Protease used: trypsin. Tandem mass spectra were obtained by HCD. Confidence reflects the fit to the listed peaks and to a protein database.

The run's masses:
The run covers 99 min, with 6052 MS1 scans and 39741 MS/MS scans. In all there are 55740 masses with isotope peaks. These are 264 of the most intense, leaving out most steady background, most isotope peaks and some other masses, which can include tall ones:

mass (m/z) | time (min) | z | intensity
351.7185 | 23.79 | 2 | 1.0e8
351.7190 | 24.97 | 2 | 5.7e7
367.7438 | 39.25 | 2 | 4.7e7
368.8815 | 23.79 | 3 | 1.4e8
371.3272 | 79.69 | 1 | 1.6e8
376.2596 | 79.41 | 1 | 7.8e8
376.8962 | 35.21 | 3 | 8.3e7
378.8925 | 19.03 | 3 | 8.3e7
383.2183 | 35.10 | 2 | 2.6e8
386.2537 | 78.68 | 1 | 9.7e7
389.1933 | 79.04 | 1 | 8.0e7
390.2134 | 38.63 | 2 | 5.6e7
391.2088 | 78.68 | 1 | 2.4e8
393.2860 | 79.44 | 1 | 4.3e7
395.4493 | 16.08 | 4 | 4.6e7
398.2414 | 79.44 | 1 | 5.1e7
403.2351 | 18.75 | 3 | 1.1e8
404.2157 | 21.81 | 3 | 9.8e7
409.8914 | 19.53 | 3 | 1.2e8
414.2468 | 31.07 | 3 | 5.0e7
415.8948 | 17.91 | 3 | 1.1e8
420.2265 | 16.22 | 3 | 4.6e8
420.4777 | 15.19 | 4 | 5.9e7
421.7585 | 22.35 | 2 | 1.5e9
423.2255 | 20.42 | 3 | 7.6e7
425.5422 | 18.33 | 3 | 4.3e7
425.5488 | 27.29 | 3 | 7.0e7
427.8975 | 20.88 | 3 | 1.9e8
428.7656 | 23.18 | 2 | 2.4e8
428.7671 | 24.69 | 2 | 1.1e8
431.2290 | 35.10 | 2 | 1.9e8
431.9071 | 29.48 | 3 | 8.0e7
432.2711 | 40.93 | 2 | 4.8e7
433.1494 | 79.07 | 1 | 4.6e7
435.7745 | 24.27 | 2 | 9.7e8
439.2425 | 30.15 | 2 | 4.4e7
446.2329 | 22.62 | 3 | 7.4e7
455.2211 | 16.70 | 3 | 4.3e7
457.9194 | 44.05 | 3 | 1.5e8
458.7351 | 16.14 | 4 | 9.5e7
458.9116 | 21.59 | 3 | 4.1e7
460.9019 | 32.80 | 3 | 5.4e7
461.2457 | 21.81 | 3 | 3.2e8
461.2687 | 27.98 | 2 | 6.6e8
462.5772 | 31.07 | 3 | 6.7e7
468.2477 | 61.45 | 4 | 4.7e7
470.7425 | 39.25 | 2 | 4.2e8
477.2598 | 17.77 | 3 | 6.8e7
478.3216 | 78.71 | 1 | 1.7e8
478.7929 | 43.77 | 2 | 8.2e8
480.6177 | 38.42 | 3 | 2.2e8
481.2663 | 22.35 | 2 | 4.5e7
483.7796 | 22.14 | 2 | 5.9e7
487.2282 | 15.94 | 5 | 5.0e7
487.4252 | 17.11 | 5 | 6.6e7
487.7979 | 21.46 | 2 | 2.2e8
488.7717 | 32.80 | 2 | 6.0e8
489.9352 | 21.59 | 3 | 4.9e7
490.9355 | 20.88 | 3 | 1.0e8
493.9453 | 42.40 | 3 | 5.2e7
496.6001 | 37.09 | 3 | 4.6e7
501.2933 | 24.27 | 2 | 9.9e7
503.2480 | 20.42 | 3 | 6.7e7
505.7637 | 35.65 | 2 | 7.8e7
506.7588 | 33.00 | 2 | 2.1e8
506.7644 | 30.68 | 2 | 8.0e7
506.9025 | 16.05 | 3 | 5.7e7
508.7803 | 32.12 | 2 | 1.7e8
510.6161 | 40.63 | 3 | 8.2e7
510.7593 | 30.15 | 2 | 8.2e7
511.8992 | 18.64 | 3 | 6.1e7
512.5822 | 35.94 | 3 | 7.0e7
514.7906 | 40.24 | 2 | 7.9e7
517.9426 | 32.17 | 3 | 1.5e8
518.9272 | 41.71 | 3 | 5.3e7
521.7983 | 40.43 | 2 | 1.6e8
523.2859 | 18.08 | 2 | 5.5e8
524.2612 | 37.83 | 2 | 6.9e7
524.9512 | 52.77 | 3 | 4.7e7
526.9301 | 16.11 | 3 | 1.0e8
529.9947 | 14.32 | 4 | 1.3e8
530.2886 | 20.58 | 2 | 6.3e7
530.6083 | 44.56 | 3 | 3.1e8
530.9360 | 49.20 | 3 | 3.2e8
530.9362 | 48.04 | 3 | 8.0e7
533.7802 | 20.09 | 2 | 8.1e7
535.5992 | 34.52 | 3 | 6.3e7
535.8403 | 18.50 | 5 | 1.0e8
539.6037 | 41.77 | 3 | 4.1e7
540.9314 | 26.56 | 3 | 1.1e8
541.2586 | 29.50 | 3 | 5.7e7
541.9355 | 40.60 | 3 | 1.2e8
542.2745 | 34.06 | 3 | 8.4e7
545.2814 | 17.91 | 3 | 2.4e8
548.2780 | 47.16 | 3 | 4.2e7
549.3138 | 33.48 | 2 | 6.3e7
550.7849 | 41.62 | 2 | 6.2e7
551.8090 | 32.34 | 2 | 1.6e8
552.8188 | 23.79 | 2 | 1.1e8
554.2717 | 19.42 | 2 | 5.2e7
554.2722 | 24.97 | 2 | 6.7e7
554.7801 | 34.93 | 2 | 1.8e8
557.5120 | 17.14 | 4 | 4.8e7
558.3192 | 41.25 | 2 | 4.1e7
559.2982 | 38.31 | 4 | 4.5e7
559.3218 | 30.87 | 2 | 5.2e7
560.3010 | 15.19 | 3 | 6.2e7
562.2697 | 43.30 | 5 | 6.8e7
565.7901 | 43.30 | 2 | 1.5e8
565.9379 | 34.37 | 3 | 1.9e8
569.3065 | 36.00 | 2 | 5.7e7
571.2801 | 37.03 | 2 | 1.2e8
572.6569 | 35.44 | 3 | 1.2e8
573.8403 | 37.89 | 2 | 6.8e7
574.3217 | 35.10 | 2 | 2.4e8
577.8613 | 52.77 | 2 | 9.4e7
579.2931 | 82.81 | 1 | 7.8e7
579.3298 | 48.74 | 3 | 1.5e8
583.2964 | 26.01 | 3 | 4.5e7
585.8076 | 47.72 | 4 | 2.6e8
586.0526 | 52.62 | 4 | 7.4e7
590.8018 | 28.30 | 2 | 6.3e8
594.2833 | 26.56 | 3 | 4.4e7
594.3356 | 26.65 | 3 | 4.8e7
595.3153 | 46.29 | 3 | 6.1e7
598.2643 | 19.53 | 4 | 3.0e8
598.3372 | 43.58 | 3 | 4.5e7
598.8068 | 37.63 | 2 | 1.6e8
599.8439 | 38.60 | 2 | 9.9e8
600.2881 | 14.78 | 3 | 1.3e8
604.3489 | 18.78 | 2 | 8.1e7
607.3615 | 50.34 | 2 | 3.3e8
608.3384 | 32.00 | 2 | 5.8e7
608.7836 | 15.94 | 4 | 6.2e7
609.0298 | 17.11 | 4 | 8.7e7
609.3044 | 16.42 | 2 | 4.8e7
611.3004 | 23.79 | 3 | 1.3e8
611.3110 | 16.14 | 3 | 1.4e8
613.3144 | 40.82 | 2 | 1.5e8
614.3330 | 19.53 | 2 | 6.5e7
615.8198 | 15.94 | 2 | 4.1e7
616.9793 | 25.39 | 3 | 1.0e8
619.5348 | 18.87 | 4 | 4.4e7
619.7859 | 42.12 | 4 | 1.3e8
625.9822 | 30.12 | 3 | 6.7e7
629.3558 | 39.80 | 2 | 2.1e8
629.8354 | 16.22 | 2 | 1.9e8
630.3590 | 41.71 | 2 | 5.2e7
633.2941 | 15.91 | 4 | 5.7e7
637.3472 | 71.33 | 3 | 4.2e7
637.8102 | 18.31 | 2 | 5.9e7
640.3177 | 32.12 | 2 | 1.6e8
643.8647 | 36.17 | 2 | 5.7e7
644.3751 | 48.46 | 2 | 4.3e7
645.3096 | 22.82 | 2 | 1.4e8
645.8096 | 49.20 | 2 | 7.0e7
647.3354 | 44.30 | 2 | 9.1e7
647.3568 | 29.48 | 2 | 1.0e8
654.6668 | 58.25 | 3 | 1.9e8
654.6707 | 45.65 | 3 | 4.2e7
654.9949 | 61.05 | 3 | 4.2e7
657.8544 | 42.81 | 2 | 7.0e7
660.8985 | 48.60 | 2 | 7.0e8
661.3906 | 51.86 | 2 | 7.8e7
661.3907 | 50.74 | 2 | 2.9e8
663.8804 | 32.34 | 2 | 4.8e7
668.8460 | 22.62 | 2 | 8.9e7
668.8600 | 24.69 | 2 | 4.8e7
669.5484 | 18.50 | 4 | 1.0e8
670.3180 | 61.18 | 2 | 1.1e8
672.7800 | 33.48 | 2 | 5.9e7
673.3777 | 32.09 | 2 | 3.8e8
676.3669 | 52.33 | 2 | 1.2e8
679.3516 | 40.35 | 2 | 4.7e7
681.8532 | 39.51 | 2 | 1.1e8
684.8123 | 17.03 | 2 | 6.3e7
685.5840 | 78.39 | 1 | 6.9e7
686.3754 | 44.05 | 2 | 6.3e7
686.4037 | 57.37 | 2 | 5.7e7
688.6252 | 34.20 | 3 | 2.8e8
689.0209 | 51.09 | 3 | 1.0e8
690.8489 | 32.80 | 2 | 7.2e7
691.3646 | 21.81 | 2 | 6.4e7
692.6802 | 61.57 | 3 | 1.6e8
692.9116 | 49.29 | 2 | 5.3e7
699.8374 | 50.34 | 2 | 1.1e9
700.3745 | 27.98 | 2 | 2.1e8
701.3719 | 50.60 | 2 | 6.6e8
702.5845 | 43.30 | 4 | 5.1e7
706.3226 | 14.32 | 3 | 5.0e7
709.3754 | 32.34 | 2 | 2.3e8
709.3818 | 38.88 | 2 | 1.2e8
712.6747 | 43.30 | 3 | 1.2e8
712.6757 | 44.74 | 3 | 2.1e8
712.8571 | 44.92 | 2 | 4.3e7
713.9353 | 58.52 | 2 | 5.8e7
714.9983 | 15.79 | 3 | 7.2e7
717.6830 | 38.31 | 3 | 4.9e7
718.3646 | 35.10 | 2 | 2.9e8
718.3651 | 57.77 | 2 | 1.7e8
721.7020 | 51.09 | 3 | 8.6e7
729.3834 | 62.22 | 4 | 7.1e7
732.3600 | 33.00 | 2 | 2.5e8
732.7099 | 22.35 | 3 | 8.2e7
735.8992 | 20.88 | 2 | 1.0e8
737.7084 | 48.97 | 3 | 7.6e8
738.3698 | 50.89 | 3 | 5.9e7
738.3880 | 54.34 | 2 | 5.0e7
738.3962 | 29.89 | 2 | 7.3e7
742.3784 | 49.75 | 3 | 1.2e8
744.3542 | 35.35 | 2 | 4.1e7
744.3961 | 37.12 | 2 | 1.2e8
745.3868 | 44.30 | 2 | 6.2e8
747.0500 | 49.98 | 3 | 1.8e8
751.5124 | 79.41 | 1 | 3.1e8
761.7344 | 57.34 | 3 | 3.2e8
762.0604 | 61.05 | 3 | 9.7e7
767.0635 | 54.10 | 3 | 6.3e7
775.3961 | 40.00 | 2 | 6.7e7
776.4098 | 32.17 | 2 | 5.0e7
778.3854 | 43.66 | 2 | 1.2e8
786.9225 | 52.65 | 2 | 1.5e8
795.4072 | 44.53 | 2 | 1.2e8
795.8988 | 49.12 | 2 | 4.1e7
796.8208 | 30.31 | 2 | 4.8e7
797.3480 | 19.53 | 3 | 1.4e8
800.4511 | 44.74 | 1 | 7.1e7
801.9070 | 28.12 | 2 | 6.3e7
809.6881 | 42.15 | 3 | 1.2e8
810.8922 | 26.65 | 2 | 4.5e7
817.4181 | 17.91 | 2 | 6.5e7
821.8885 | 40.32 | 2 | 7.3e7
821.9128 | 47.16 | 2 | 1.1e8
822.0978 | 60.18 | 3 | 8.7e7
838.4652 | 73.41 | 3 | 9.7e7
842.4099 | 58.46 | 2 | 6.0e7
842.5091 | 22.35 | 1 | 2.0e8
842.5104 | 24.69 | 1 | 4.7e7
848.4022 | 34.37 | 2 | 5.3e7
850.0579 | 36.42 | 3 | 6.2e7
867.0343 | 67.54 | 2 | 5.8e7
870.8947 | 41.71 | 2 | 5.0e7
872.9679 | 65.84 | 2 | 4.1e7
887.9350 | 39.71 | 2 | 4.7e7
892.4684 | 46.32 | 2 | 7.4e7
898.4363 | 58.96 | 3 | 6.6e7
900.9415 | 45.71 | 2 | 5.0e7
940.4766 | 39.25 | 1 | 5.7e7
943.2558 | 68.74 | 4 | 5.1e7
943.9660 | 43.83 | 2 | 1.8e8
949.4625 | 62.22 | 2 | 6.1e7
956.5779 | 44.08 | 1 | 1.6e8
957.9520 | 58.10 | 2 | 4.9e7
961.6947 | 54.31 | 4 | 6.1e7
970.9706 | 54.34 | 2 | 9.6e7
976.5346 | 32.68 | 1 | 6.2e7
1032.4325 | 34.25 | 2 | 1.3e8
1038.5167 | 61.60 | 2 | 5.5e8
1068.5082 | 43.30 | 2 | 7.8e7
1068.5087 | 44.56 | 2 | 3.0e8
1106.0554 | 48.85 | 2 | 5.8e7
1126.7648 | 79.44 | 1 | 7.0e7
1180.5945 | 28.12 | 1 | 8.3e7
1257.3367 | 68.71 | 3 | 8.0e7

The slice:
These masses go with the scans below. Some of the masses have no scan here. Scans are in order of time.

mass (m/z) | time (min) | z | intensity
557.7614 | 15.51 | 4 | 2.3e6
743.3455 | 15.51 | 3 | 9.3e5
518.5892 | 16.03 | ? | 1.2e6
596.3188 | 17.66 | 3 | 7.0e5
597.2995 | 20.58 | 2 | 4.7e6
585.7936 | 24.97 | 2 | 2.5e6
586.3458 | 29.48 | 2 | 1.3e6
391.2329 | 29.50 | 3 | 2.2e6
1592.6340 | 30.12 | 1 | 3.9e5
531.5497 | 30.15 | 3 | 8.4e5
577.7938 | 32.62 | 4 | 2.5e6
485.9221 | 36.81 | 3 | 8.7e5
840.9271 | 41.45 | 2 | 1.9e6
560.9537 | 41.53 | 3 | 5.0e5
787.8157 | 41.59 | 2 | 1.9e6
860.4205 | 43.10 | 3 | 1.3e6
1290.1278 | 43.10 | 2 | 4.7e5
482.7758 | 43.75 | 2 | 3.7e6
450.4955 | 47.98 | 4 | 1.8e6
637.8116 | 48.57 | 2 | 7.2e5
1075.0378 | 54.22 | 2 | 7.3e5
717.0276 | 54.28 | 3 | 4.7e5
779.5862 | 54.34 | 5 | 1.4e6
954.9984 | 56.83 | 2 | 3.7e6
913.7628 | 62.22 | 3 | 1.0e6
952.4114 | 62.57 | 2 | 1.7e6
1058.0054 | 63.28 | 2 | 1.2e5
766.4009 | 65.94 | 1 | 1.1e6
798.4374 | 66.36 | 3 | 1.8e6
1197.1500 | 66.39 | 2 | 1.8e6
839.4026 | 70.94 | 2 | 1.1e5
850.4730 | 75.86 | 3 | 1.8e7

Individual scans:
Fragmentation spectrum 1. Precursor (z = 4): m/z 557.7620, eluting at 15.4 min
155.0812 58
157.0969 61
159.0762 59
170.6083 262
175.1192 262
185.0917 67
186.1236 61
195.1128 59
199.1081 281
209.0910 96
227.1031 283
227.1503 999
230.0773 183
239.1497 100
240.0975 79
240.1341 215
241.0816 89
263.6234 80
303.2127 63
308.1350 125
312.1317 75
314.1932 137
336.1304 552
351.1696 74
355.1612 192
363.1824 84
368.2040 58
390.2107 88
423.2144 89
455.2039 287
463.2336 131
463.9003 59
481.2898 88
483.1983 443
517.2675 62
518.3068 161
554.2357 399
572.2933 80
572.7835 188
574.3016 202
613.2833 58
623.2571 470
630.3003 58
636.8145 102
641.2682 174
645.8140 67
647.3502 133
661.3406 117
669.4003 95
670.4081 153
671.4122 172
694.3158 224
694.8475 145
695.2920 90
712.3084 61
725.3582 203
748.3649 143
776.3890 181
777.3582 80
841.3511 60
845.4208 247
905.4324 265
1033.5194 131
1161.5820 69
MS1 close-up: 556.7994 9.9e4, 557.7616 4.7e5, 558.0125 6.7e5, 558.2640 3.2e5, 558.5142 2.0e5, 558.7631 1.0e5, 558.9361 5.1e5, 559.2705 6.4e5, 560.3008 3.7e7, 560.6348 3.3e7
Matched peaks:
| m/z | ion |
|---|---|
| 303.2127 | y2 |
| 518.3068 | y4 |
| 647.3502 | y5 |
| 776.3890 | y6 |
| 905.4324 | y7 |
| 1033.5194 | y8 |
| 517.2675 | y8^2 |
| 1161.5820 | y9 |
| 645.8140 | y10^2 |
| 463.2336 | y11^3 |
| 336.1304 | b3 |
| 483.1983 | b4 |
| 554.2357 | b5 |
| 641.2682 | b6 |
| 712.3084 | b7 |
| 841.3511 | b8 |
| 572.2933 | y9-18^2 |
| 572.7835 | y9-17^2 |
| 636.8145 | y10-18^2 |
| 623.2571 | b6-18 |
| 312.1317 | b6-18^2 |
| 695.2920 | b7-17 |
| 308.1350 | a3 |
| 455.2039 | a4 |
| 355.1612 | int(PEQ) |
Possible identities:
1. (-17.03)-QSHFASAEPEQKEEESQRK	99%

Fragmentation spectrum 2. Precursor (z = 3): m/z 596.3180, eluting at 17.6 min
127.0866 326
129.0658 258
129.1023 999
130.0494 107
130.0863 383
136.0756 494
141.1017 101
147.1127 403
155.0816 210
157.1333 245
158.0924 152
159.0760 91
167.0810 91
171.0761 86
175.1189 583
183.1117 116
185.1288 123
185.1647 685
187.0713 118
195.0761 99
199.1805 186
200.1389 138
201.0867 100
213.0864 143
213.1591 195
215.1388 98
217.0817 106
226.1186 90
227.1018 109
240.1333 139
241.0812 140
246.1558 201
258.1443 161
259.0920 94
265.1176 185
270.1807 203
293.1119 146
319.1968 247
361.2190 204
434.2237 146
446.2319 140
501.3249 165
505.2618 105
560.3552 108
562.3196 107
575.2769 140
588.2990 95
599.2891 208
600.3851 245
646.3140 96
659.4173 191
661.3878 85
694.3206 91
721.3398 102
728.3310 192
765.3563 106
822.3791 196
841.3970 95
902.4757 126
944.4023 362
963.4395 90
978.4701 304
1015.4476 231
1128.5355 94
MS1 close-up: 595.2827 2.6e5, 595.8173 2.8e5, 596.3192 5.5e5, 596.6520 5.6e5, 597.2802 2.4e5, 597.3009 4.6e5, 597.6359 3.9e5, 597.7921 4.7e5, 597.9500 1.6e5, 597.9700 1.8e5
Matched peaks:
| m/z | ion |
|---|---|
| 175.1189 | y1 |
| 361.2190 | y3 |
| 659.4173 | y5 |
| 944.4023 | b8 |
| 1015.4476 | b9 |
| 1128.5355 | b10 |
| 158.0924 | y1-17 |
| 213.0864 | b2-17 |
Possible identities:
1. TQQGEERDAIIK(+57.02)VSR	40%

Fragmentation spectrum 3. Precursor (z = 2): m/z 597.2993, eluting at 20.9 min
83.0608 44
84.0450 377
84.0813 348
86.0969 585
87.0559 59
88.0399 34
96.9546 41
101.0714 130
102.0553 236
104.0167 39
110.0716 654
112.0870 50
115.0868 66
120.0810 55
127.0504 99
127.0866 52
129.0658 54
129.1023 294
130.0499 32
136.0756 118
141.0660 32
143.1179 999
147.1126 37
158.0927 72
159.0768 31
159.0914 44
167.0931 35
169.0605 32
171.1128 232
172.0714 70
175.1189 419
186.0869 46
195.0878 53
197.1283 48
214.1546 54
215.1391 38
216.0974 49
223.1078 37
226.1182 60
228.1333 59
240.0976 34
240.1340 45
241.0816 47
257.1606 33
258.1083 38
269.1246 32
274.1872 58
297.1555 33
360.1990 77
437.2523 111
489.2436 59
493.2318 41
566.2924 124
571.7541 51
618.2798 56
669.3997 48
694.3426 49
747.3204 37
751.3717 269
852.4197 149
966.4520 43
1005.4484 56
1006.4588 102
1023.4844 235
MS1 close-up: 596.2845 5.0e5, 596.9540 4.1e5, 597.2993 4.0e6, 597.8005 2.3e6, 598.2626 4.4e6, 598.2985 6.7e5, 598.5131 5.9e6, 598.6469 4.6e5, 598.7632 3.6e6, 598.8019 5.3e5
Matched peaks:
| m/z | ion |
|---|---|
| 175.1189 | y1 |
| 274.1872 | y2 |
| 437.2523 | y3 |
| 566.2924 | y4 |
| 751.3717 | y6 |
| 852.4197 | y7 |
| 1023.4844 | y9 |
| 171.1128 | b2 |
| 228.1333 | b3 |
| 158.0927 | y1-17 |
| 257.1606 | y2-17 |
| 1006.4588 | y9-17 |
| 143.1179 | a2 |
| 141.0660 | int(TG-18) |
| 159.0768 | int(TG) |
| 172.0714 | int(GN) |
| 186.0869 | int(GQ) |
| 216.0974 | int(NT) |
| 240.0976 | int(QE-18) |
| 258.1083 | int(QE) |
| 84.0450 | immonium E-18 |
| 86.0969 | immonium L/I |
| 87.0559 | immonium N |
| 101.0714 | immonium Q |
| 102.0553 | immonium E |
| 112.0870 | immonium R-17 |
| 136.0756 | immonium Y |
Possible identities:
1. GIGNTGQEYVR	99%
Probably mixed in: HGEWRPSYEKEEDEEEGQR (4+, m/z 598.26): b2 195.0878, y3 360.1990, y4 489.2436, y5 618.2798, y6 747.3204

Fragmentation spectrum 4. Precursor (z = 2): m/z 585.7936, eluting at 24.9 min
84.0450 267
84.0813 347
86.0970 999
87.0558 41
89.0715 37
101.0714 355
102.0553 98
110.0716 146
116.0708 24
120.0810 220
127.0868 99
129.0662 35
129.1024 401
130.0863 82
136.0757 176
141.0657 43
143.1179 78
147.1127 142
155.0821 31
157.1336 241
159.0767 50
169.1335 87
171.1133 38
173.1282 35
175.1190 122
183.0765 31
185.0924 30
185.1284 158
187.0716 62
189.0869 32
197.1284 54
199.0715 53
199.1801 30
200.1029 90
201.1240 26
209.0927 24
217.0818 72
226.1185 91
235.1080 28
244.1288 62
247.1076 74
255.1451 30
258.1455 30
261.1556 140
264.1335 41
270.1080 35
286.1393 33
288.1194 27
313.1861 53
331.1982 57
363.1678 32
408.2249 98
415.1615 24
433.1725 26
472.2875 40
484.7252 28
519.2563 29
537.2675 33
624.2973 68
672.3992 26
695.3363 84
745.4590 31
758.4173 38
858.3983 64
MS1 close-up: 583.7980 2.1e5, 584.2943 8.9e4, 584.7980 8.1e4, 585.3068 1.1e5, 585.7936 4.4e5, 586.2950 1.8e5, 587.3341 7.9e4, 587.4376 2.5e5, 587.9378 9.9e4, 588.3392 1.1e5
Matched peaks:
| m/z | ion |
|---|---|
| 147.1127 | y1 |
| 261.1556 | y2 |
| 408.2249 | y3 |
| 537.2675 | y4 |
| 624.2973 | y5 |
| 695.3363 | y6 |
| 858.3983 | y7 |
| 185.1284 | b2 |
| 313.1861 | b3 |
| 129.1024 | y1-18 |
| 130.0863 | y1-17 |
| 244.1288 | y2-17 |
| 519.2563 | y4-18 |
| 484.7252 | y8-18^2 |
| 157.1336 | a2 |
| 141.0657 | int(AS-18) |
| 159.0767 | int(AS) |
| 189.0869 | int(SE-28) |
| 199.0715 | int(SE-18) |
| 200.1029 | int(AQ) |
| 217.0818 | int(SE) |
| 235.1080 | int(YA) |
| 270.1080 | int(ASE-18) |
| 288.1194 | int(ASE) |
| 363.1678 | int(AQY) |
| 84.0450 | immonium E-18 |
| 84.0813 | immonium K-17 |
| 86.0970 | immonium L/I |
| 87.0558 | immonium N |
| 101.0714 | immonium Q |
| 102.0553 | immonium E |
| 120.0810 | immonium F |
| 136.0757 | immonium Y |
Possible identities:
1. IAQYASEFNK	99%

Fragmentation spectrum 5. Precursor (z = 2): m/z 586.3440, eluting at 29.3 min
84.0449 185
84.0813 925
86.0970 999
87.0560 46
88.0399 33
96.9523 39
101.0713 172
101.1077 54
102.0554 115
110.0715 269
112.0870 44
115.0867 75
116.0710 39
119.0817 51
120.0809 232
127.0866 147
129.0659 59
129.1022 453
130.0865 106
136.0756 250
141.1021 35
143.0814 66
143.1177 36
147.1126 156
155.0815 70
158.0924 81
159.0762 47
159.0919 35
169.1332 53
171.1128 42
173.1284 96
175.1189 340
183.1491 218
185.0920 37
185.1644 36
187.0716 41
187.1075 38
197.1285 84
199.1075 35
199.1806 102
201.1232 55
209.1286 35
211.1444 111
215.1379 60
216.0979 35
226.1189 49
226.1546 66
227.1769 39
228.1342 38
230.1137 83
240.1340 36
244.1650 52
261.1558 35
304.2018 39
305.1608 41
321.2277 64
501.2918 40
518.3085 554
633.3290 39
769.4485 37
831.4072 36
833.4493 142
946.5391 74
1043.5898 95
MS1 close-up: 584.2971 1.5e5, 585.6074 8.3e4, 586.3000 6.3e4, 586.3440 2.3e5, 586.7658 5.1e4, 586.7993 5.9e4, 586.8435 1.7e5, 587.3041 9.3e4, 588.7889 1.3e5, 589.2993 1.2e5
Matched peaks:
| m/z | ion |
|---|---|
| 175.1189 | y1 |
| 518.3085 | y4 |
| 633.3290 | y5 |
| 833.4493 | y7 |
| 946.5391 | y8 |
| 1043.5898 | y9 |
| 226.1546 | b2 |
| 158.0924 | y1-17 |
| 305.1608 | y2-17 |
| 209.1286 | b2-17 |
| 321.2277 | b3-18 |
| 101.1077 | a1 |
| 84.0813 | immonium K-17 |
| 86.0970 | immonium L/I |
| 88.0399 | immonium D |
| 112.0870 | immonium R-17 |
| 120.0809 | immonium F |
Possible identities:
1. KPLTVDPVFR	99%

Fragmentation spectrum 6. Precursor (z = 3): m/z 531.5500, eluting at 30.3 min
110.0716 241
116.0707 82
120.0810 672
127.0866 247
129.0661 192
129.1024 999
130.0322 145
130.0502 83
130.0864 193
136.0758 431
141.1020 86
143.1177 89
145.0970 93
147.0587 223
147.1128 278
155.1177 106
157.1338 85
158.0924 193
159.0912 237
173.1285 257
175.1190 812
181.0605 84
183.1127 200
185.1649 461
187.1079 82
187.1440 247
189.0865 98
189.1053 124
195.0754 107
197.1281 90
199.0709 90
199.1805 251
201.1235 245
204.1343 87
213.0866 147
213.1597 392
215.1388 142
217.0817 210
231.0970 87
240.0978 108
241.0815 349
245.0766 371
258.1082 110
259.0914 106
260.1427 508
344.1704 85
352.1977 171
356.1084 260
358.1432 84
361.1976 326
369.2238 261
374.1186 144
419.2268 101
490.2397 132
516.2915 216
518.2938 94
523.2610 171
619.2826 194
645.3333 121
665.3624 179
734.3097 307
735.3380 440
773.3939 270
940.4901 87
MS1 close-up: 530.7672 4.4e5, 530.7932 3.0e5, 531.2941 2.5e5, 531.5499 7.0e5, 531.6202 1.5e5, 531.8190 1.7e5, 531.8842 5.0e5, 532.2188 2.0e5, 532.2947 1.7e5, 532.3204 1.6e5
Matched peaks:
| m/z | ion |
|---|---|
| 175.1190 | y1 |
| 361.1976 | y2 |
| 490.2397 | y3 |
| 619.2826 | y4 |
| 734.3097 | y5 |
| 259.0914 | b2 |
| 374.1186 | b3 |
| 158.0924 | y1-17 |
| 344.1704 | y2-17 |
| 241.0815 | b2-18 |
| 356.1084 | b3-18 |
| 231.0970 | a2 |
| 159.0912 | immonium W |
Possible identities:
1. EEDEEQVDEEWR	99%

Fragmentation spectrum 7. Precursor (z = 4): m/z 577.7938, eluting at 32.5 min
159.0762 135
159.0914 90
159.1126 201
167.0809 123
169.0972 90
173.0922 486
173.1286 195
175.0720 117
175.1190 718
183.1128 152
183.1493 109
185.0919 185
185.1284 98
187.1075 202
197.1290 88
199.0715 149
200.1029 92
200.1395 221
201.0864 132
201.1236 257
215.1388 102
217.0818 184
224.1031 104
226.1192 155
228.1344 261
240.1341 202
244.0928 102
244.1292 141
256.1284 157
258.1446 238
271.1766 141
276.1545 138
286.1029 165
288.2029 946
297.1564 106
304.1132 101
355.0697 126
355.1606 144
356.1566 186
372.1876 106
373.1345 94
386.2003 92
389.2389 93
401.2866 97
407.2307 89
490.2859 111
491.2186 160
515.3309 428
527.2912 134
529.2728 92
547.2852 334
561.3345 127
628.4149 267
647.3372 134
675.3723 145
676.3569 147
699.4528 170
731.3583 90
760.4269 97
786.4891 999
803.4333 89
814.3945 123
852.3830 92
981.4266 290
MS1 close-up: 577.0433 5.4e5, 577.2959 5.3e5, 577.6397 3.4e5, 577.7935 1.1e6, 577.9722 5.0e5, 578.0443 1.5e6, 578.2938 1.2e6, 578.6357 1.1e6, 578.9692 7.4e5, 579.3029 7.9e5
Matched peaks:
| m/z | ion |
|---|---|
| 175.1190 | y1 |
| 288.2029 | y2 |
| 401.2866 | y3 |
| 515.3309 | y4 |
| 628.4149 | y5 |
| 699.4528 | y6 |
| 786.4891 | y7 |
| 852.3830 | b8 |
| 981.4266 | b9 |
| 491.2186 | b9^2 |
| 271.1766 | y2-17 |
| 240.1341 | int(VSA-18) |
| 244.0928 | int(DGA) |
| 258.1446 | int(VSA) |
| 355.1606 | int(GAEP) |
| 356.1566 | int(PSGN) |
| 373.1345 | int(DGAE) |
Possible identities:
1. VKEDHDGAEPSGNSVSAINLIR	90%

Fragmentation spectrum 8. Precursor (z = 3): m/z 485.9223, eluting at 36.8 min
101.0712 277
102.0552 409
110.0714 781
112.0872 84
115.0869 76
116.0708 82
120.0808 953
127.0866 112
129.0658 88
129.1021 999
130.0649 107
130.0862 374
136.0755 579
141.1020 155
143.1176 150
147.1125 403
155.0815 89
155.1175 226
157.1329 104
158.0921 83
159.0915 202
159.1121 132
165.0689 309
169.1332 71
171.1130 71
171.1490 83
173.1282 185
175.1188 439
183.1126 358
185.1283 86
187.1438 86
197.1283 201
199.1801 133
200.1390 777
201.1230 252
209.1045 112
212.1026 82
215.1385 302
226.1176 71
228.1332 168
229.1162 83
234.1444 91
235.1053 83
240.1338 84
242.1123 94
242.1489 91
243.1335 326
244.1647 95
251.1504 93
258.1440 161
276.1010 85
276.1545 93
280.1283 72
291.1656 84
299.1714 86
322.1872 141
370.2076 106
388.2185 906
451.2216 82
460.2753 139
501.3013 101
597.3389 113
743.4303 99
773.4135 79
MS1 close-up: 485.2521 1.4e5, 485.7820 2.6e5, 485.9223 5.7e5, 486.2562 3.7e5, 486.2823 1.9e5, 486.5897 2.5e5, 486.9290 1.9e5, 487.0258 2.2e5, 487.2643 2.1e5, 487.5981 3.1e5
Matched peaks:
| m/z | ion |
|---|---|
| 147.1125 | y1 |
| 276.1545 | y2 |
| 460.2753 | y4 |
| 597.3389 | y5 |
| 299.1714 | y5^2 |
| 276.1010 | b2 |
| 129.1021 | y1-18 |
| 130.0862 | y1-17 |
| 258.1440 | y2-18 |
| 212.1026 | b2-64 |
| 101.0712 | immonium Q |
| 102.0552 | immonium E |
| 110.0714 | immonium H |
Possible identities:
1. M(+15.99)QLEVELHALEK	90%

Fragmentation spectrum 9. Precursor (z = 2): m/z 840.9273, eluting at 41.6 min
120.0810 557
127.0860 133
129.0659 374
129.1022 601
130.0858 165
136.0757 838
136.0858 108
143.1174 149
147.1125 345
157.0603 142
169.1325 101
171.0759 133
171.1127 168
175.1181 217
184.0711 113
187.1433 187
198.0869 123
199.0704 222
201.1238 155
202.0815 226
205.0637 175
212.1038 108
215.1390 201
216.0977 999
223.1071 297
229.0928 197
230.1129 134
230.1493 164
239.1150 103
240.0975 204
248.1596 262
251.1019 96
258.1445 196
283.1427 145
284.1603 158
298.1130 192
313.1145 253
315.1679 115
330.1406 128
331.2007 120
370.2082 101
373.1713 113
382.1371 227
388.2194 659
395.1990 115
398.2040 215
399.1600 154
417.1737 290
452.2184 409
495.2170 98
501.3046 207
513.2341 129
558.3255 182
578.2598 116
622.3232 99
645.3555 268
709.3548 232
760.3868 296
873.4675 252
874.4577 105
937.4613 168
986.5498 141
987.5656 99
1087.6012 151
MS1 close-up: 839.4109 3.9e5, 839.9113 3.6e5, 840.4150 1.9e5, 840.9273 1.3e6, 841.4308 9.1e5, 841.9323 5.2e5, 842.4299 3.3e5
Matched peaks:
| m/z | ion |
|---|---|
| 147.1125 | y1 |
| 248.1596 | y2 |
| 395.1990 | y3 |
| 452.2184 | y4 |
| 622.3232 | y6 |
| 709.3548 | y7 |
| 937.4613 | y9 |
| 216.0977 | b2 |
| 330.1406 | b3 |
| 417.1737 | b4 |
| 129.1022 | y1-18 |
| 130.0858 | y1-17 |
| 230.1493 | y2-18 |
| 388.2194 | y4-64 |
| 501.3046 | y5-64 |
| 558.3255 | y6-64 |
| 645.3555 | y7-64 |
| 760.3868 | y8-64 |
| 873.4675 | y9-64 |
| 986.5498 | y10-64 |
| 1087.6012 | y11-64 |
| 198.0869 | b2-18 |
| 199.0704 | b2-17 |
| 313.1145 | b3-17 |
| 399.1600 | b4-18 |
| 513.2341 | b5-17 |
| 258.1445 | int(SGI) |
| 315.1679 | int(NSL) |
| 373.1713 | int(IDSG) |
Possible identities:
1. TNNSLTIIDSGIGM(+15.99)TK	98%

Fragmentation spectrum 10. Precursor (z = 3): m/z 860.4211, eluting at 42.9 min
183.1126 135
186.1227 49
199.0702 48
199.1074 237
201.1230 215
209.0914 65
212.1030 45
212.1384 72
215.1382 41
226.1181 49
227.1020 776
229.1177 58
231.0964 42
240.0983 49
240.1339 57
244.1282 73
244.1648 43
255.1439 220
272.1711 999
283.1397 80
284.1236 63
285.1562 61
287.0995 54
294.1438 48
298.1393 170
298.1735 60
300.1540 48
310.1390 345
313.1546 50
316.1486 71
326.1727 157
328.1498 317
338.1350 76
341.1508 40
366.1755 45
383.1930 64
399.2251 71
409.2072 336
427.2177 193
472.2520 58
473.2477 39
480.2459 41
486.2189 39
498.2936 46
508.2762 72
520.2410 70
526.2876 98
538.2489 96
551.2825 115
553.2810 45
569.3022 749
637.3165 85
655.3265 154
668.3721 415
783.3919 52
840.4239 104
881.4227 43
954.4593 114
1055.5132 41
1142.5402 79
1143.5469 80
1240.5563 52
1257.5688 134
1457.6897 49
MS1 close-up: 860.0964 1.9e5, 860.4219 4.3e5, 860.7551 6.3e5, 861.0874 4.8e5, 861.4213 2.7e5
Matched peaks:
| m/z | ion |
|---|---|
| 272.1711 | y2 |
| 472.2520 | y4 |
| 285.1562 | y5^2 |
| 783.3919 | y7 |
| 840.4239 | y8 |
| 954.4593 | y9 |
| 1055.5132 | y10 |
| 1142.5402 | y11 |
| 1257.5688 | y12 |
| 1457.6897 | y14 |
| 240.1339 | b3 |
| 569.3022 | b6 |
| 668.3721 | b7 |
| 255.1439 | y2-17 |
| 326.1727 | y6-17^2 |
| 383.1930 | y7-18^2 |
| 1240.5563 | y12-17 |
| 551.2825 | b6-18 |
| 212.1384 | a3 |
| 183.1126 | int(TV-18) |
| 199.1074 | int(PE-28) |
| 201.1230 | int(TV) |
| 209.0914 | int(PE-18) |
| 227.1020 | int(PE) |
| 229.1177 | int(VE) |
| 231.0964 | int(ET) |
| 287.0995 | int(NGD) |
| 298.1393 | int(APE) |
| 310.1390 | int(PET-18) |
| 316.1486 | int(TVD) |
| 328.1498 | int(PET) |
| 427.2177 | int(PETV) |
| 526.2876 | int(PETVV) |
| 655.3265 | int(PETVVE) |
| 1143.5469 | y11 iso1 |
Possible identities:
1. AAPETVVEPEVTVDSTNGDVPAEPR	99%

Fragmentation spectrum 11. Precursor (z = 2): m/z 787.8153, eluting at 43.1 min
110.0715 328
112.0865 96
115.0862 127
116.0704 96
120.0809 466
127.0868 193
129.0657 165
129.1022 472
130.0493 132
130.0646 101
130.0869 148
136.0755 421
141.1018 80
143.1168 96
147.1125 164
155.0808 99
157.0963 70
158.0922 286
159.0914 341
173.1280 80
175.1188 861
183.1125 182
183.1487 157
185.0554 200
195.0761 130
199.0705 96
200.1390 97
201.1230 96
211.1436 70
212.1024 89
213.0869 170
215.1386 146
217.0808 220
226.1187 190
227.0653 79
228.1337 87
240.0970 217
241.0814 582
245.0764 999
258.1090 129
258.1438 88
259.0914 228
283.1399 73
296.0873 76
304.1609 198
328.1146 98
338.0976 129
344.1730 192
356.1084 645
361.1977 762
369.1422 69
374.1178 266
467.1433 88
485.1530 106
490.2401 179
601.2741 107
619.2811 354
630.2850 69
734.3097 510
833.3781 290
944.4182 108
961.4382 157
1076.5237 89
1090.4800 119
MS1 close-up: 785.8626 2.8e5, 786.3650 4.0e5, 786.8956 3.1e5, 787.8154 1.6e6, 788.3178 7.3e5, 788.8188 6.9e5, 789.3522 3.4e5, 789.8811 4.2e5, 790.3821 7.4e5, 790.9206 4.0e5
Matched peaks: nothing assigned
Possible identities: unknown

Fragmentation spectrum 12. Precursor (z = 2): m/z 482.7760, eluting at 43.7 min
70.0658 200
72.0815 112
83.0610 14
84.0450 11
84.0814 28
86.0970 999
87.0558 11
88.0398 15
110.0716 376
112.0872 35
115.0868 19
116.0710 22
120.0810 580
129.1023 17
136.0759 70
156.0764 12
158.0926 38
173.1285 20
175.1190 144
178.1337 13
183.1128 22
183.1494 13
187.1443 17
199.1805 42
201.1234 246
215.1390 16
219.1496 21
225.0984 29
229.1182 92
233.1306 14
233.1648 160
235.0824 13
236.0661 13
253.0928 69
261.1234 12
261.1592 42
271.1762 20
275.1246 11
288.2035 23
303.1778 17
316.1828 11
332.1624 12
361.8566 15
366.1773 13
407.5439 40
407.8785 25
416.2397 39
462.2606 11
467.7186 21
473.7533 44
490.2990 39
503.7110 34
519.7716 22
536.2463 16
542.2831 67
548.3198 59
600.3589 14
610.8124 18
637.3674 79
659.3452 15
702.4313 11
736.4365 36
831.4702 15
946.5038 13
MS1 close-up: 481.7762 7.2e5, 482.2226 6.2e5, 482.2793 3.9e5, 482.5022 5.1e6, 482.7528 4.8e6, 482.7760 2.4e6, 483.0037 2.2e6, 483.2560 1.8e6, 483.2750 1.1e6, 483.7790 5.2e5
Matched peaks:
| m/z | ion |
|---|---|
| 175.1190 | y1 |
| 288.2035 | y2 |
| 490.2990 | y4 |
| 637.3674 | y5 |
| 736.4365 | y6 |
| 229.1182 | b2 |
| 158.0926 | y1-17 |
| 271.1762 | y2-17 |
| 659.3452 | b6-18 |
| 88.0398 | a1 |
| 201.1234 | a2 |
| 187.1443 | int(TI-28) |
| 215.1390 | int(TI) |
| 72.0815 | immonium V |
| 86.0970 | immonium L/I |
| 112.0872 | immonium R-17 |
| 120.0810 | immonium F |
Possible identities:
1. DLVFTTIR	98%

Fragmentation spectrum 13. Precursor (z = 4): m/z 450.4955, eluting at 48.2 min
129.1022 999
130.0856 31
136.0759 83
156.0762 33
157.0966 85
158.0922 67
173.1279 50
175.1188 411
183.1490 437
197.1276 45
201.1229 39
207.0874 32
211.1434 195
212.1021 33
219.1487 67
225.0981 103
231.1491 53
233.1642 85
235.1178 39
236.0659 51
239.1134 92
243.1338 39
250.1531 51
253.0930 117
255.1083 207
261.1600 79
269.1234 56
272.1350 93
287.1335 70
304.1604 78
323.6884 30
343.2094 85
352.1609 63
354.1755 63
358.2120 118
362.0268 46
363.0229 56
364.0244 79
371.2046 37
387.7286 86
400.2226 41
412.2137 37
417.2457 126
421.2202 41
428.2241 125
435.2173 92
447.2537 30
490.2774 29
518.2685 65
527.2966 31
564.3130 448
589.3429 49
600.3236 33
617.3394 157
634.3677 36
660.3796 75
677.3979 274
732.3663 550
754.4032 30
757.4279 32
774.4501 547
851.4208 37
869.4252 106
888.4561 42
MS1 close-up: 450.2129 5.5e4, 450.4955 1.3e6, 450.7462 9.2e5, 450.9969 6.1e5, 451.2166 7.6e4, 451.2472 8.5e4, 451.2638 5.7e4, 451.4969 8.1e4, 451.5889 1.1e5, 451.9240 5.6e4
Matched peaks:
| m/z | ion |
|---|---|
| 175.1188 | y1 |
| 304.1604 | y2 |
| 417.2457 | y3 |
| 564.3130 | y4 |
| 677.3979 | y5 |
| 774.4501 | y6 |
| 387.7286 | y6^2 |
| 157.0966 | b2 |
| 428.2241 | b4 |
| 527.2966 | b5 |
| 888.4561 | b8 |
| 158.0922 | y1-17 |
| 287.1335 | y2-17 |
| 400.2226 | y3-17 |
| 757.4279 | y6-17 |
| 447.2537 | y7-18^2 |
| 129.1022 | a2 |
| 600.3236 | precursor^3 |
| 183.1490 | int(PL-28) |
| 211.1434 | int(PL) |
| 225.0981 | int(DH-28) |
| 233.1642 | int(LF-28) |
| 235.1178 | int(HP) |
| 243.1338 | int(LE) |
| 253.0930 | int(DH) |
| 261.1600 | int(LF) |
| 272.1350 | int(DR) |
| 352.1609 | int(VDH) |
| 358.2120 | int(PLF) |
| 371.2046 | int(VDR) |
| 518.2685 | int(DRVF) |
Possible identities:
1. GVDRVFVDHPLFLER	99%

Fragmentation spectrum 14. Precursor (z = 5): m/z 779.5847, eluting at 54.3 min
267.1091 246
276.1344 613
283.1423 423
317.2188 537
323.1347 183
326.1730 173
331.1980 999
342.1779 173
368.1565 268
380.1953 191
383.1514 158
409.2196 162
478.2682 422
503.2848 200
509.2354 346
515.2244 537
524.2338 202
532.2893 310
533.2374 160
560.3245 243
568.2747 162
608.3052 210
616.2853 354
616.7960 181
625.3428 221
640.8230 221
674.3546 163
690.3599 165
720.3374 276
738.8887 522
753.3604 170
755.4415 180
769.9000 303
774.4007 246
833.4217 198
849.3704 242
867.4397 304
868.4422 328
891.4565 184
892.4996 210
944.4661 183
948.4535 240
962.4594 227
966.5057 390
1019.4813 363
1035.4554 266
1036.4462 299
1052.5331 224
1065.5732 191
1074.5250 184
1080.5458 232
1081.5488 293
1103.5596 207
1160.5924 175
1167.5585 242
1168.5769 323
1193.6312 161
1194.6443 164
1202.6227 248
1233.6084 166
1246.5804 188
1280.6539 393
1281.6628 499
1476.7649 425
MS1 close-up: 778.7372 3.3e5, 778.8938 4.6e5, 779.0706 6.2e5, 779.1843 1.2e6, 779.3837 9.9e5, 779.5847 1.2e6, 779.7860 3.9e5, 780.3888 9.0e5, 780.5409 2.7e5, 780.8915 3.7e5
Matched peaks:
| m/z | ion |
|---|---|
| 317.2188 | y3 |
| 755.4415 | y7 |
| 892.4996 | y8 |
| 1052.5331 | y9 |
| 1167.5585 | y10 |
| 1280.6539 | y11 |
| 640.8230 | y11^2 |
| 690.3599 | y12^2 |
| 1476.7649 | y13 |
| 738.8887 | y13^2 |
| 774.4007 | y14^2 |
| 1160.5924 | b11 |
| 1081.5488 | y20-18^2 |
| 283.1423 | int(PGQ) |
| 342.1779 | int(IGNG) |
| 409.2196 | int(SHIA) |
| 1281.6628 | y11 iso1 |
Possible identities:
1. DAANFTSQVIIM(+15.99)NHPGQIGNGYAPVLDC(+57.02)HTSHIAVK with an M+2 precursor	45%
2. DAANFTSQVIIMNHP(+15.99)GQIGNGYAPVLDC(+57.02)HTSHIAVK with an M+2 precursor	20%
3. DAANFTSQVIIM(+15.99)NHPGQIGN(+0.98)GYAPVLDC(+57.02)HTSHIAVK with an M+1 precursor	10%

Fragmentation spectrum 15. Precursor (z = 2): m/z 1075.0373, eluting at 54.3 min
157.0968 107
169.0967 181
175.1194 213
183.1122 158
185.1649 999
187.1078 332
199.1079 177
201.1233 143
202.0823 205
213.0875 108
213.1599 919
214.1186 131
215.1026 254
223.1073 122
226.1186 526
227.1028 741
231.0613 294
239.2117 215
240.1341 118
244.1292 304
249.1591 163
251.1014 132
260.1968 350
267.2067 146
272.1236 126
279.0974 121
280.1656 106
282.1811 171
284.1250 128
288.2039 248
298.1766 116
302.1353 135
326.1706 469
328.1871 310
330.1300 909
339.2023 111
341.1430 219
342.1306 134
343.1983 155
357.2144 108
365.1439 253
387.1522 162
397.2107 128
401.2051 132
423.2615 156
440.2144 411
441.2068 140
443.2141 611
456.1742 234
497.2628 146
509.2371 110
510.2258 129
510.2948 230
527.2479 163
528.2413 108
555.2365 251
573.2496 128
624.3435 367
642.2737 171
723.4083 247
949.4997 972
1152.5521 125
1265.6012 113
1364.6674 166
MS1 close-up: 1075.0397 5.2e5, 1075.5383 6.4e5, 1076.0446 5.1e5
Matched peaks:
| m/z | ion |
|---|---|
| 260.1968 | y2 |
| 423.2615 | y3 |
| 510.2948 | y4 |
| 723.4083 | y6 |
| 949.4997 | y8 |
| 1265.6012 | y11 |
| 1364.6674 | y12 |
| 213.1599 | b2 |
| 328.1871 | b3 |
| 443.2141 | b4 |
| 185.1649 | a2 |
| 226.1186 | int(VGS-18) |
| 244.1292 | int(VGS) |
| 272.1236 | int(DVG) |
| 326.1706 | int(PEV) |
| 330.1300 | int(VDD) |
| 342.1306 | int(DPE) |
| 343.1983 | int(VGSV) |
| 365.1439 | int(NSY) |
| 387.1522 | int(DDVG) |
| 440.2144 | int(PEVN) |
| 527.2479 | int(PEVNS) |
Possible identities:
1. LVDDVGSVVNSDPEVNSYLK	99%

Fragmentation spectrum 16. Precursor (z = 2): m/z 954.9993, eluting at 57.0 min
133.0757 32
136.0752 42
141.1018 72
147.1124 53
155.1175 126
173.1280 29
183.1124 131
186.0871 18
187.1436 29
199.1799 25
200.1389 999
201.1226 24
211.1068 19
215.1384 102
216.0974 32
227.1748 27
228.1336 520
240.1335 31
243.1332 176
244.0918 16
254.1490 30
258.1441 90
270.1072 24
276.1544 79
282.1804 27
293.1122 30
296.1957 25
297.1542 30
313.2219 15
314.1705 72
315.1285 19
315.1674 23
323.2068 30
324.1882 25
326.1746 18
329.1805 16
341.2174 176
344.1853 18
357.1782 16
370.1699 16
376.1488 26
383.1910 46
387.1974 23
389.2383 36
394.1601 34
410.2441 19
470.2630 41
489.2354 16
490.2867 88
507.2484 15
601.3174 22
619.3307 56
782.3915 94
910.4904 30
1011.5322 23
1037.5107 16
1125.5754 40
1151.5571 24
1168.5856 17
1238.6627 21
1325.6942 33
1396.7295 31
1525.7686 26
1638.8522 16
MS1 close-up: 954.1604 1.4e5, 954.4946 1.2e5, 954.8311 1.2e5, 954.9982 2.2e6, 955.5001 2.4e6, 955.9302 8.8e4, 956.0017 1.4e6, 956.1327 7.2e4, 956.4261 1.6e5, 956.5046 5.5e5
Matched peaks: nothing assigned
Possible identities: none found

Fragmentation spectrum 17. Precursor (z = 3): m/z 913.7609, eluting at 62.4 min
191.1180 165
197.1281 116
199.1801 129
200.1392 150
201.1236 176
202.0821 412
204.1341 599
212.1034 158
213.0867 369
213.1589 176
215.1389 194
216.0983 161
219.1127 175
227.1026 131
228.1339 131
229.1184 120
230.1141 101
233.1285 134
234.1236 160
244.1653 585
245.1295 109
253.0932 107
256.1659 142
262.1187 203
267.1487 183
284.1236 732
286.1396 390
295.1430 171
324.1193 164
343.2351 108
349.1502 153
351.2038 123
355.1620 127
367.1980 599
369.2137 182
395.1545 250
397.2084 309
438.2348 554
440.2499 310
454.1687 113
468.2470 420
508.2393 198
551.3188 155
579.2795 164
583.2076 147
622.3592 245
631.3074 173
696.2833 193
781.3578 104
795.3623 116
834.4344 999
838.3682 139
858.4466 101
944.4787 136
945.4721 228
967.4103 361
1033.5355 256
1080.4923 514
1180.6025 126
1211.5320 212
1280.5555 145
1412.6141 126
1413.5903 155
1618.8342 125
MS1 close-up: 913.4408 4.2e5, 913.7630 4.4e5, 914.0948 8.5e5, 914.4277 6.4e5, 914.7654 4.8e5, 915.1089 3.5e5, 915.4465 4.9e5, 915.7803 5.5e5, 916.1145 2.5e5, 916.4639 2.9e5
Matched peaks:
| m/z | ion |
|---|---|
| 204.1341 | y2 |
| 367.1980 | y3 |
| 438.2348 | y4 |
| 551.3188 | y5 |
| 622.3592 | y6 |
| 834.4344 | y8 |
| 1033.5355 | y10 |
| 1180.6025 | y11 |
| 286.1396 | b3 |
| 838.3682 | b8 |
| 967.4103 | b9 |
| 1080.4923 | b10 |
| 1211.5320 | b11 |
| 1412.6141 | b13 |
| 944.4787 | y9-18 |
| 945.4721 | y9-17 |
| 1280.5555 | b12-18 |
| 256.1659 | int(ALA) |
| 284.1236 | int(PDA) |
| 349.1502 | int(SNF) |
| 397.2084 | int(PDAL) |
| 454.1687 | int(SNHD) |
| 468.2470 | int(PDALA) |
| 631.3074 | int(PDALAY) |
Possible identities:
1. GEVVSNHDELMSNFFAQPDALAYGK	99%

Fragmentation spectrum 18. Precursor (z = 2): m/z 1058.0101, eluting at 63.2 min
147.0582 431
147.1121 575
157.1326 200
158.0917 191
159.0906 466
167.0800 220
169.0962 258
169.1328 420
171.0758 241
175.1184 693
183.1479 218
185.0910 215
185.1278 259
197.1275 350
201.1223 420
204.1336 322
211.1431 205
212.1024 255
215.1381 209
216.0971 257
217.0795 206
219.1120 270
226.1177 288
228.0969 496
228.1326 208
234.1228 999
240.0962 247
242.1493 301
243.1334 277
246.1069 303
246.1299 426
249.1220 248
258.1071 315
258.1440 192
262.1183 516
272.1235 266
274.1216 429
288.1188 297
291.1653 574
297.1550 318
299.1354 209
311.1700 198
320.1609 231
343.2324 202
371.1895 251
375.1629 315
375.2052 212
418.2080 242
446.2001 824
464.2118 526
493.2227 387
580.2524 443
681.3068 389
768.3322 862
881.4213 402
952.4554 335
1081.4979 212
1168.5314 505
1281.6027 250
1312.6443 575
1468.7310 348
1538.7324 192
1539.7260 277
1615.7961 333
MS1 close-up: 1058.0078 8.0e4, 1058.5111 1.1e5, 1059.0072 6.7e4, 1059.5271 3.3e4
Matched peaks:
| m/z | ion |
|---|---|
| 147.1121 | y1 |
| 204.1336 | y2 |
| 291.1653 | y3 |
| 493.2227 | y5 |
| 580.2524 | y6 |
| 681.3068 | y7 |
| 768.3322 | y8 |
| 881.4213 | y9 |
| 952.4554 | y10 |
| 1081.4979 | y11 |
| 1168.5314 | y12 |
| 1281.6027 | y13 |
| 1538.7324 | y15 |
| 246.1069 | b3 |
| 464.2118 | b5 |
| 228.0969 | b3-18 |
| 375.1629 | b4-18 |
| 446.2001 | b5-18 |
| 288.1188 | int(SEA) |
| 320.1609 | int(TFA) |
| 371.1895 | int(IEQ) |
| 1539.7260 | y15 iso1 |
Possible identities:
1. SGTFAIEQLSEALSTSSDSGK	99%

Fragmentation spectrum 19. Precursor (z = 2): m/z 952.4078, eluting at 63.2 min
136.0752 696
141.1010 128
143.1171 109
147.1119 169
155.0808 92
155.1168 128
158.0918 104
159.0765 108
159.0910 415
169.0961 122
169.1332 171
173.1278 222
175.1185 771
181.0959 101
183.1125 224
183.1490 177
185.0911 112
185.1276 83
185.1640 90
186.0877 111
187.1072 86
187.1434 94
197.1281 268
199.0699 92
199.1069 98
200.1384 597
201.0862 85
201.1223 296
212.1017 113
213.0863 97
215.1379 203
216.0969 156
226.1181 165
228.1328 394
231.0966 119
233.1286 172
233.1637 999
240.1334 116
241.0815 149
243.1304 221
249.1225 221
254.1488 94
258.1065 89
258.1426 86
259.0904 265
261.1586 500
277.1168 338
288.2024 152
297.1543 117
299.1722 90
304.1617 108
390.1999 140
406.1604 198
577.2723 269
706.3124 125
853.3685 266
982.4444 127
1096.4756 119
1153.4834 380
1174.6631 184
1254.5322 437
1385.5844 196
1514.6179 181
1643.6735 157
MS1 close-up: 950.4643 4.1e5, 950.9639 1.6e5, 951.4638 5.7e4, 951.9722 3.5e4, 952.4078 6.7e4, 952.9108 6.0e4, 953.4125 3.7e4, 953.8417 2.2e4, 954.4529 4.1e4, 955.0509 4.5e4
Matched peaks:
| m/z | ion |
|---|---|
| 175.1185 | y1 |
| 304.1617 | y2 |
| 577.2723 | y4 |
| 706.3124 | y5 |
| 853.3685 | y6 |
| 982.4444 | y7 |
| 1096.4756 | y8 |
| 1153.4834 | y9 |
| 1254.5322 | y10 |
| 1385.5844 | y11 |
| 1514.6179 | y12 |
| 1643.6735 | y13 |
| 261.1586 | b2 |
| 390.1999 | b3 |
| 158.0918 | y1-17 |
| 233.1637 | a2 |
| 406.1604 | int(FEE) |
| 159.0910 | immonium W |
Possible identities:
1. LFEEMTGNEFESWER	99%

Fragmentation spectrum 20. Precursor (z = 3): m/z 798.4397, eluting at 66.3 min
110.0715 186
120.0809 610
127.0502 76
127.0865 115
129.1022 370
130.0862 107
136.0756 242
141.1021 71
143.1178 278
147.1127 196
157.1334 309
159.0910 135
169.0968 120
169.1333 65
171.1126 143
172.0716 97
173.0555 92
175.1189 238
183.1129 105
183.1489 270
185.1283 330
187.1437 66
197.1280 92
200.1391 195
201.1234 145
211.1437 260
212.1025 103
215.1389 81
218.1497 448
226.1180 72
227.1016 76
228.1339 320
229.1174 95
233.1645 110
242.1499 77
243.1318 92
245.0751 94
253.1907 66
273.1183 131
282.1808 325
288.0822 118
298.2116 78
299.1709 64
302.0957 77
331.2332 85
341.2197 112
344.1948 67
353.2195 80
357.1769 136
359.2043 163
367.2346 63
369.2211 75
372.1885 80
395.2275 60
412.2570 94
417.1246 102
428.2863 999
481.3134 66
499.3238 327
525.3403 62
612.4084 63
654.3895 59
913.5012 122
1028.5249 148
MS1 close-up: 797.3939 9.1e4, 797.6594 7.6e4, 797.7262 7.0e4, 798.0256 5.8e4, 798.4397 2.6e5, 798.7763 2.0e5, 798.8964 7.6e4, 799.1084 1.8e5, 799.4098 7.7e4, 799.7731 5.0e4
Matched peaks:
| m/z | ion |
|---|---|
| 147.1127 | y1 |
| 218.1497 | y2 |
| 331.2332 | y3 |
| 428.2863 | y4 |
| 499.3238 | y5 |
| 612.4084 | y6 |
| 913.5012 | y9 |
| 1028.5249 | y10 |
| 185.1283 | b2 |
| 298.2116 | b3 |
| 412.2570 | b4 |
| 525.3403 | b5 |
| 129.1022 | y1-18 |
| 130.0862 | y1-17 |
| 200.1391 | y2-18 |
| 201.1234 | y2-17 |
| 395.2275 | b4-17 |
| 157.1334 | a2 |
| 228.1339 | int(VAG) |
| 242.1499 | int(AGI) |
| 273.1183 | int(TGN) |
| 282.1808 | int(IAP) |
| 288.0822 | int(DGD) |
| 302.0957 | int(GDE) |
| 341.2197 | int(LLN) |
| 353.2195 | int(APLA) |
| 357.1769 | int(NLE) |
| 372.1885 | int(VTGN) |
| 417.1246 | int(DGDE) |
Possible identities:
1. ALLNLEVTGNVAGIDGDEIAPLAK	99%

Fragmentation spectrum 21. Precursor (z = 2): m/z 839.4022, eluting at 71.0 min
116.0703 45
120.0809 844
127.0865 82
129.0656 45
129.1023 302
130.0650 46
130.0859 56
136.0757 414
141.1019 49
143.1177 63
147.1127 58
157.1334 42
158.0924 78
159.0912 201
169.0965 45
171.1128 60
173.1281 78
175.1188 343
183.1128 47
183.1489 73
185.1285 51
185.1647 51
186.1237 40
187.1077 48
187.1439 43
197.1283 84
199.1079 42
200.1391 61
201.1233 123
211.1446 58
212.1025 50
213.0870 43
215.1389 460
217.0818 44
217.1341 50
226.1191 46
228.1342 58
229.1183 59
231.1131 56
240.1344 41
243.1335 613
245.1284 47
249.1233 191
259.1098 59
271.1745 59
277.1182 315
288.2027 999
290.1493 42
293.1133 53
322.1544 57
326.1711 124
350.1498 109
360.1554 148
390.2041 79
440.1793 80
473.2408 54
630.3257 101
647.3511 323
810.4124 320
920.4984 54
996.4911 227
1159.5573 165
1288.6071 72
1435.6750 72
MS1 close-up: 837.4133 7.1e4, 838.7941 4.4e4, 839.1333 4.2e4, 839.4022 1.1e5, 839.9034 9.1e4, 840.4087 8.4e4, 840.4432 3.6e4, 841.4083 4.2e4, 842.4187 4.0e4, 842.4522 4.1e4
Matched peaks:
| m/z | ion |
|---|---|
| 175.1188 | y1 |
| 288.2027 | y2 |
| 647.3511 | y5 |
| 810.4124 | y6 |
| 996.4911 | y7 |
| 1159.5573 | y8 |
| 1288.6071 | y9 |
| 1435.6750 | y10 |
| 243.1335 | b2 |
| 390.2041 | b3 |
| 158.0924 | y1-17 |
| 271.1745 | y2-17 |
| 630.3257 | y5-17 |
| 215.1389 | a2 |
| 201.1233 | int(DL-28) |
| 217.1341 | int(PF-28) |
| 229.1183 | int(DL) |
| 245.1284 | int(PF) |
| 249.1233 | int(EF-28) |
| 259.1098 | int(EF-18) |
| 277.1182 | int(EF) |
| 293.1133 | int(EY) |
| 322.1544 | int(YW-28) |
| 350.1498 | int(YW) |
| 360.1554 | int(PFD) |
| 440.1793 | int(FEY) |
| 473.2408 | int(PFDL) |
| 120.0809 | immonium F |
| 136.0757 | immonium Y |
| 159.0912 | immonium W |
Possible identities:
1. LEFEYWYPFDLR	99%

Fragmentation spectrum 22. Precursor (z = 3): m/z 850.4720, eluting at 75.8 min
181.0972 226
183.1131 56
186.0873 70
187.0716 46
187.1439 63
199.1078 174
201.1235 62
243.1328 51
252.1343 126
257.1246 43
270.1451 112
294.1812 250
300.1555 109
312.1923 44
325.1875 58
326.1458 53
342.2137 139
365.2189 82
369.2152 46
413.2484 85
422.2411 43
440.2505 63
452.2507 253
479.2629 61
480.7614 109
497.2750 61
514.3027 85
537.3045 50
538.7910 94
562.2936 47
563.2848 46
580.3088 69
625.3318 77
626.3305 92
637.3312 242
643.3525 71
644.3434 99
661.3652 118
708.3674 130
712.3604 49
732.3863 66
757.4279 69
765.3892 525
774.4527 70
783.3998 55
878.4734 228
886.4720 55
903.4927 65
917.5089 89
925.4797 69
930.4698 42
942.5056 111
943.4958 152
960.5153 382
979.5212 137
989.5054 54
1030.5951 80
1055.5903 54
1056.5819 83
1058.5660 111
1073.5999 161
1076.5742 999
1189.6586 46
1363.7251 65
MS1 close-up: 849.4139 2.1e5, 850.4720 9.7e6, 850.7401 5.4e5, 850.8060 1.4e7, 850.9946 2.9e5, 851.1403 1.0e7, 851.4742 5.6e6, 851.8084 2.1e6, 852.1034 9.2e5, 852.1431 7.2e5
Matched peaks:
| m/z | ion |
|---|---|
| 294.1812 | y2 |
| 365.2189 | y3 |
| 183.1131 | y3^2 |
| 452.2507 | y4 |
| 580.3088 | y5 |
| 637.3312 | y6 |
| 708.3674 | y7 |
| 765.3892 | y8 |
| 878.4734 | y9 |
| 979.5212 | y10 |
| 1076.5742 | y11 |
| 538.7910 | y11^2 |
| 1189.6586 | y12 |
| 1363.7251 | y14 |
| 342.2137 | b3 |
| 413.2484 | b4 |
| 514.3027 | b5 |
| 661.3652 | b6 |
| 774.4527 | b7 |
| 903.4927 | b8 |
| 960.5153 | b9 |
| 480.7614 | b9^2 |
| 1073.5999 | b10 |
| 537.3045 | b10^2 |
| 562.2936 | y5-18 |
| 563.2848 | y5-17 |
| 1058.5660 | y11-18 |
| 325.1875 | b3-17 |
| 497.2750 | b5-17 |
| 643.3525 | b6-18 |
| 644.3434 | b6-17 |
| 757.4279 | b7-17 |
| 886.4720 | b8-17 |
| 942.5056 | b9-18 |
| 943.4958 | b9-17 |
| 1055.5903 | b10-18 |
| 1056.5819 | b10-17 |
| 181.0972 | int(PT-18) |
| 186.0873 | int(GQ) |
| 187.0716 | int(EG) |
| 199.1078 | int(PT) |
| 201.1235 | int(IS) |
| 243.1328 | int(LE) |
| 257.1246 | int(AGQ) |
| 300.1555 | int(LEG) |
| 312.1923 | int(LPT) |
| 369.2152 | int(PTLG) |
| 440.2505 | int(PTLGA) |
Possible identities:
1. (+43.01)-LGKATFLEGIISSLPTLGAGQSAFK	55%
2. LGK(+43.01)ATFLEGIISSLPTLGAGQSAFK	35%
The fragments leave the site open.

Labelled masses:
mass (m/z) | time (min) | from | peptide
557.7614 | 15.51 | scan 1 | (-17.03)-QSHFASAEPEQKEEESQRK
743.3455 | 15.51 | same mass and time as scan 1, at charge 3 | (-17.03)-QSHFASAEPEQKEEESQRK
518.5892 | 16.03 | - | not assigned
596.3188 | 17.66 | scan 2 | TQQGEERDAIIK(+57.02)VSR (only a guess)
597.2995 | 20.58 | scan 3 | GIGNTGQEYVR
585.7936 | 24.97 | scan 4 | IAQYASEFNK
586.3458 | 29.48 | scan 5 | KPLTVDPVFR
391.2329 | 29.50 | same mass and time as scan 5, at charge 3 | KPLTVDPVFR
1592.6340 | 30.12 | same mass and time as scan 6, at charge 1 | EEDEEQVDEEWR
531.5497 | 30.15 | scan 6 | EEDEEQVDEEWR
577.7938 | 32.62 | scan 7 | VKEDHDGAEPSGNSVSAINLIR
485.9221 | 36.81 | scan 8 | M(+15.99)QLEVELHALEK
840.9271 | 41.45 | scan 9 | TNNSLTIIDSGIGM(+15.99)TK
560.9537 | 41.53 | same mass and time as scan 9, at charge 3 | TNNSLTIIDSGIGM(+15.99)TK
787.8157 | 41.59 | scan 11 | not assigned
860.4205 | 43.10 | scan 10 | AAPETVVEPEVTVDSTNGDVPAEPR
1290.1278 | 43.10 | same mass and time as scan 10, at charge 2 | AAPETVVEPEVTVDSTNGDVPAEPR
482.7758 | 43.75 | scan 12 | DLVFTTIR
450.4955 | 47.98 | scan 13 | GVDRVFVDHPLFLER
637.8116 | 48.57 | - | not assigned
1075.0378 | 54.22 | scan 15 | LVDDVGSVVNSDPEVNSYLK
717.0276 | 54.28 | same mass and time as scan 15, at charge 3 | LVDDVGSVVNSDPEVNSYLK
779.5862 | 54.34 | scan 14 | DAANFTSQVIIM(+15.99)NHPGQIGNGYAPVLDC(+57.02)HTSHIAVK with an M+2 precursor (only a guess)
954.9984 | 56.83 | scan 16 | not assigned
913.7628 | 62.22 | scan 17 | GEVVSNHDELMSNFFAQPDALAYGK
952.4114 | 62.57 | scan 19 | LFEEMTGNEFESWER
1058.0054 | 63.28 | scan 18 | SGTFAIEQLSEALSTSSDSGK
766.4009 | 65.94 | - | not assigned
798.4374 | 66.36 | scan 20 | ALLNLEVTGNVAGIDGDEIAPLAK
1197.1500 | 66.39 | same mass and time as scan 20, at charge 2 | ALLNLEVTGNVAGIDGDEIAPLAK
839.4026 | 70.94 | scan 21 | LEFEYWYPFDLR
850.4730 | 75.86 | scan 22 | (+43.01)-LGKATFLEGIISSLPTLGAGQSAFK (site uncertain)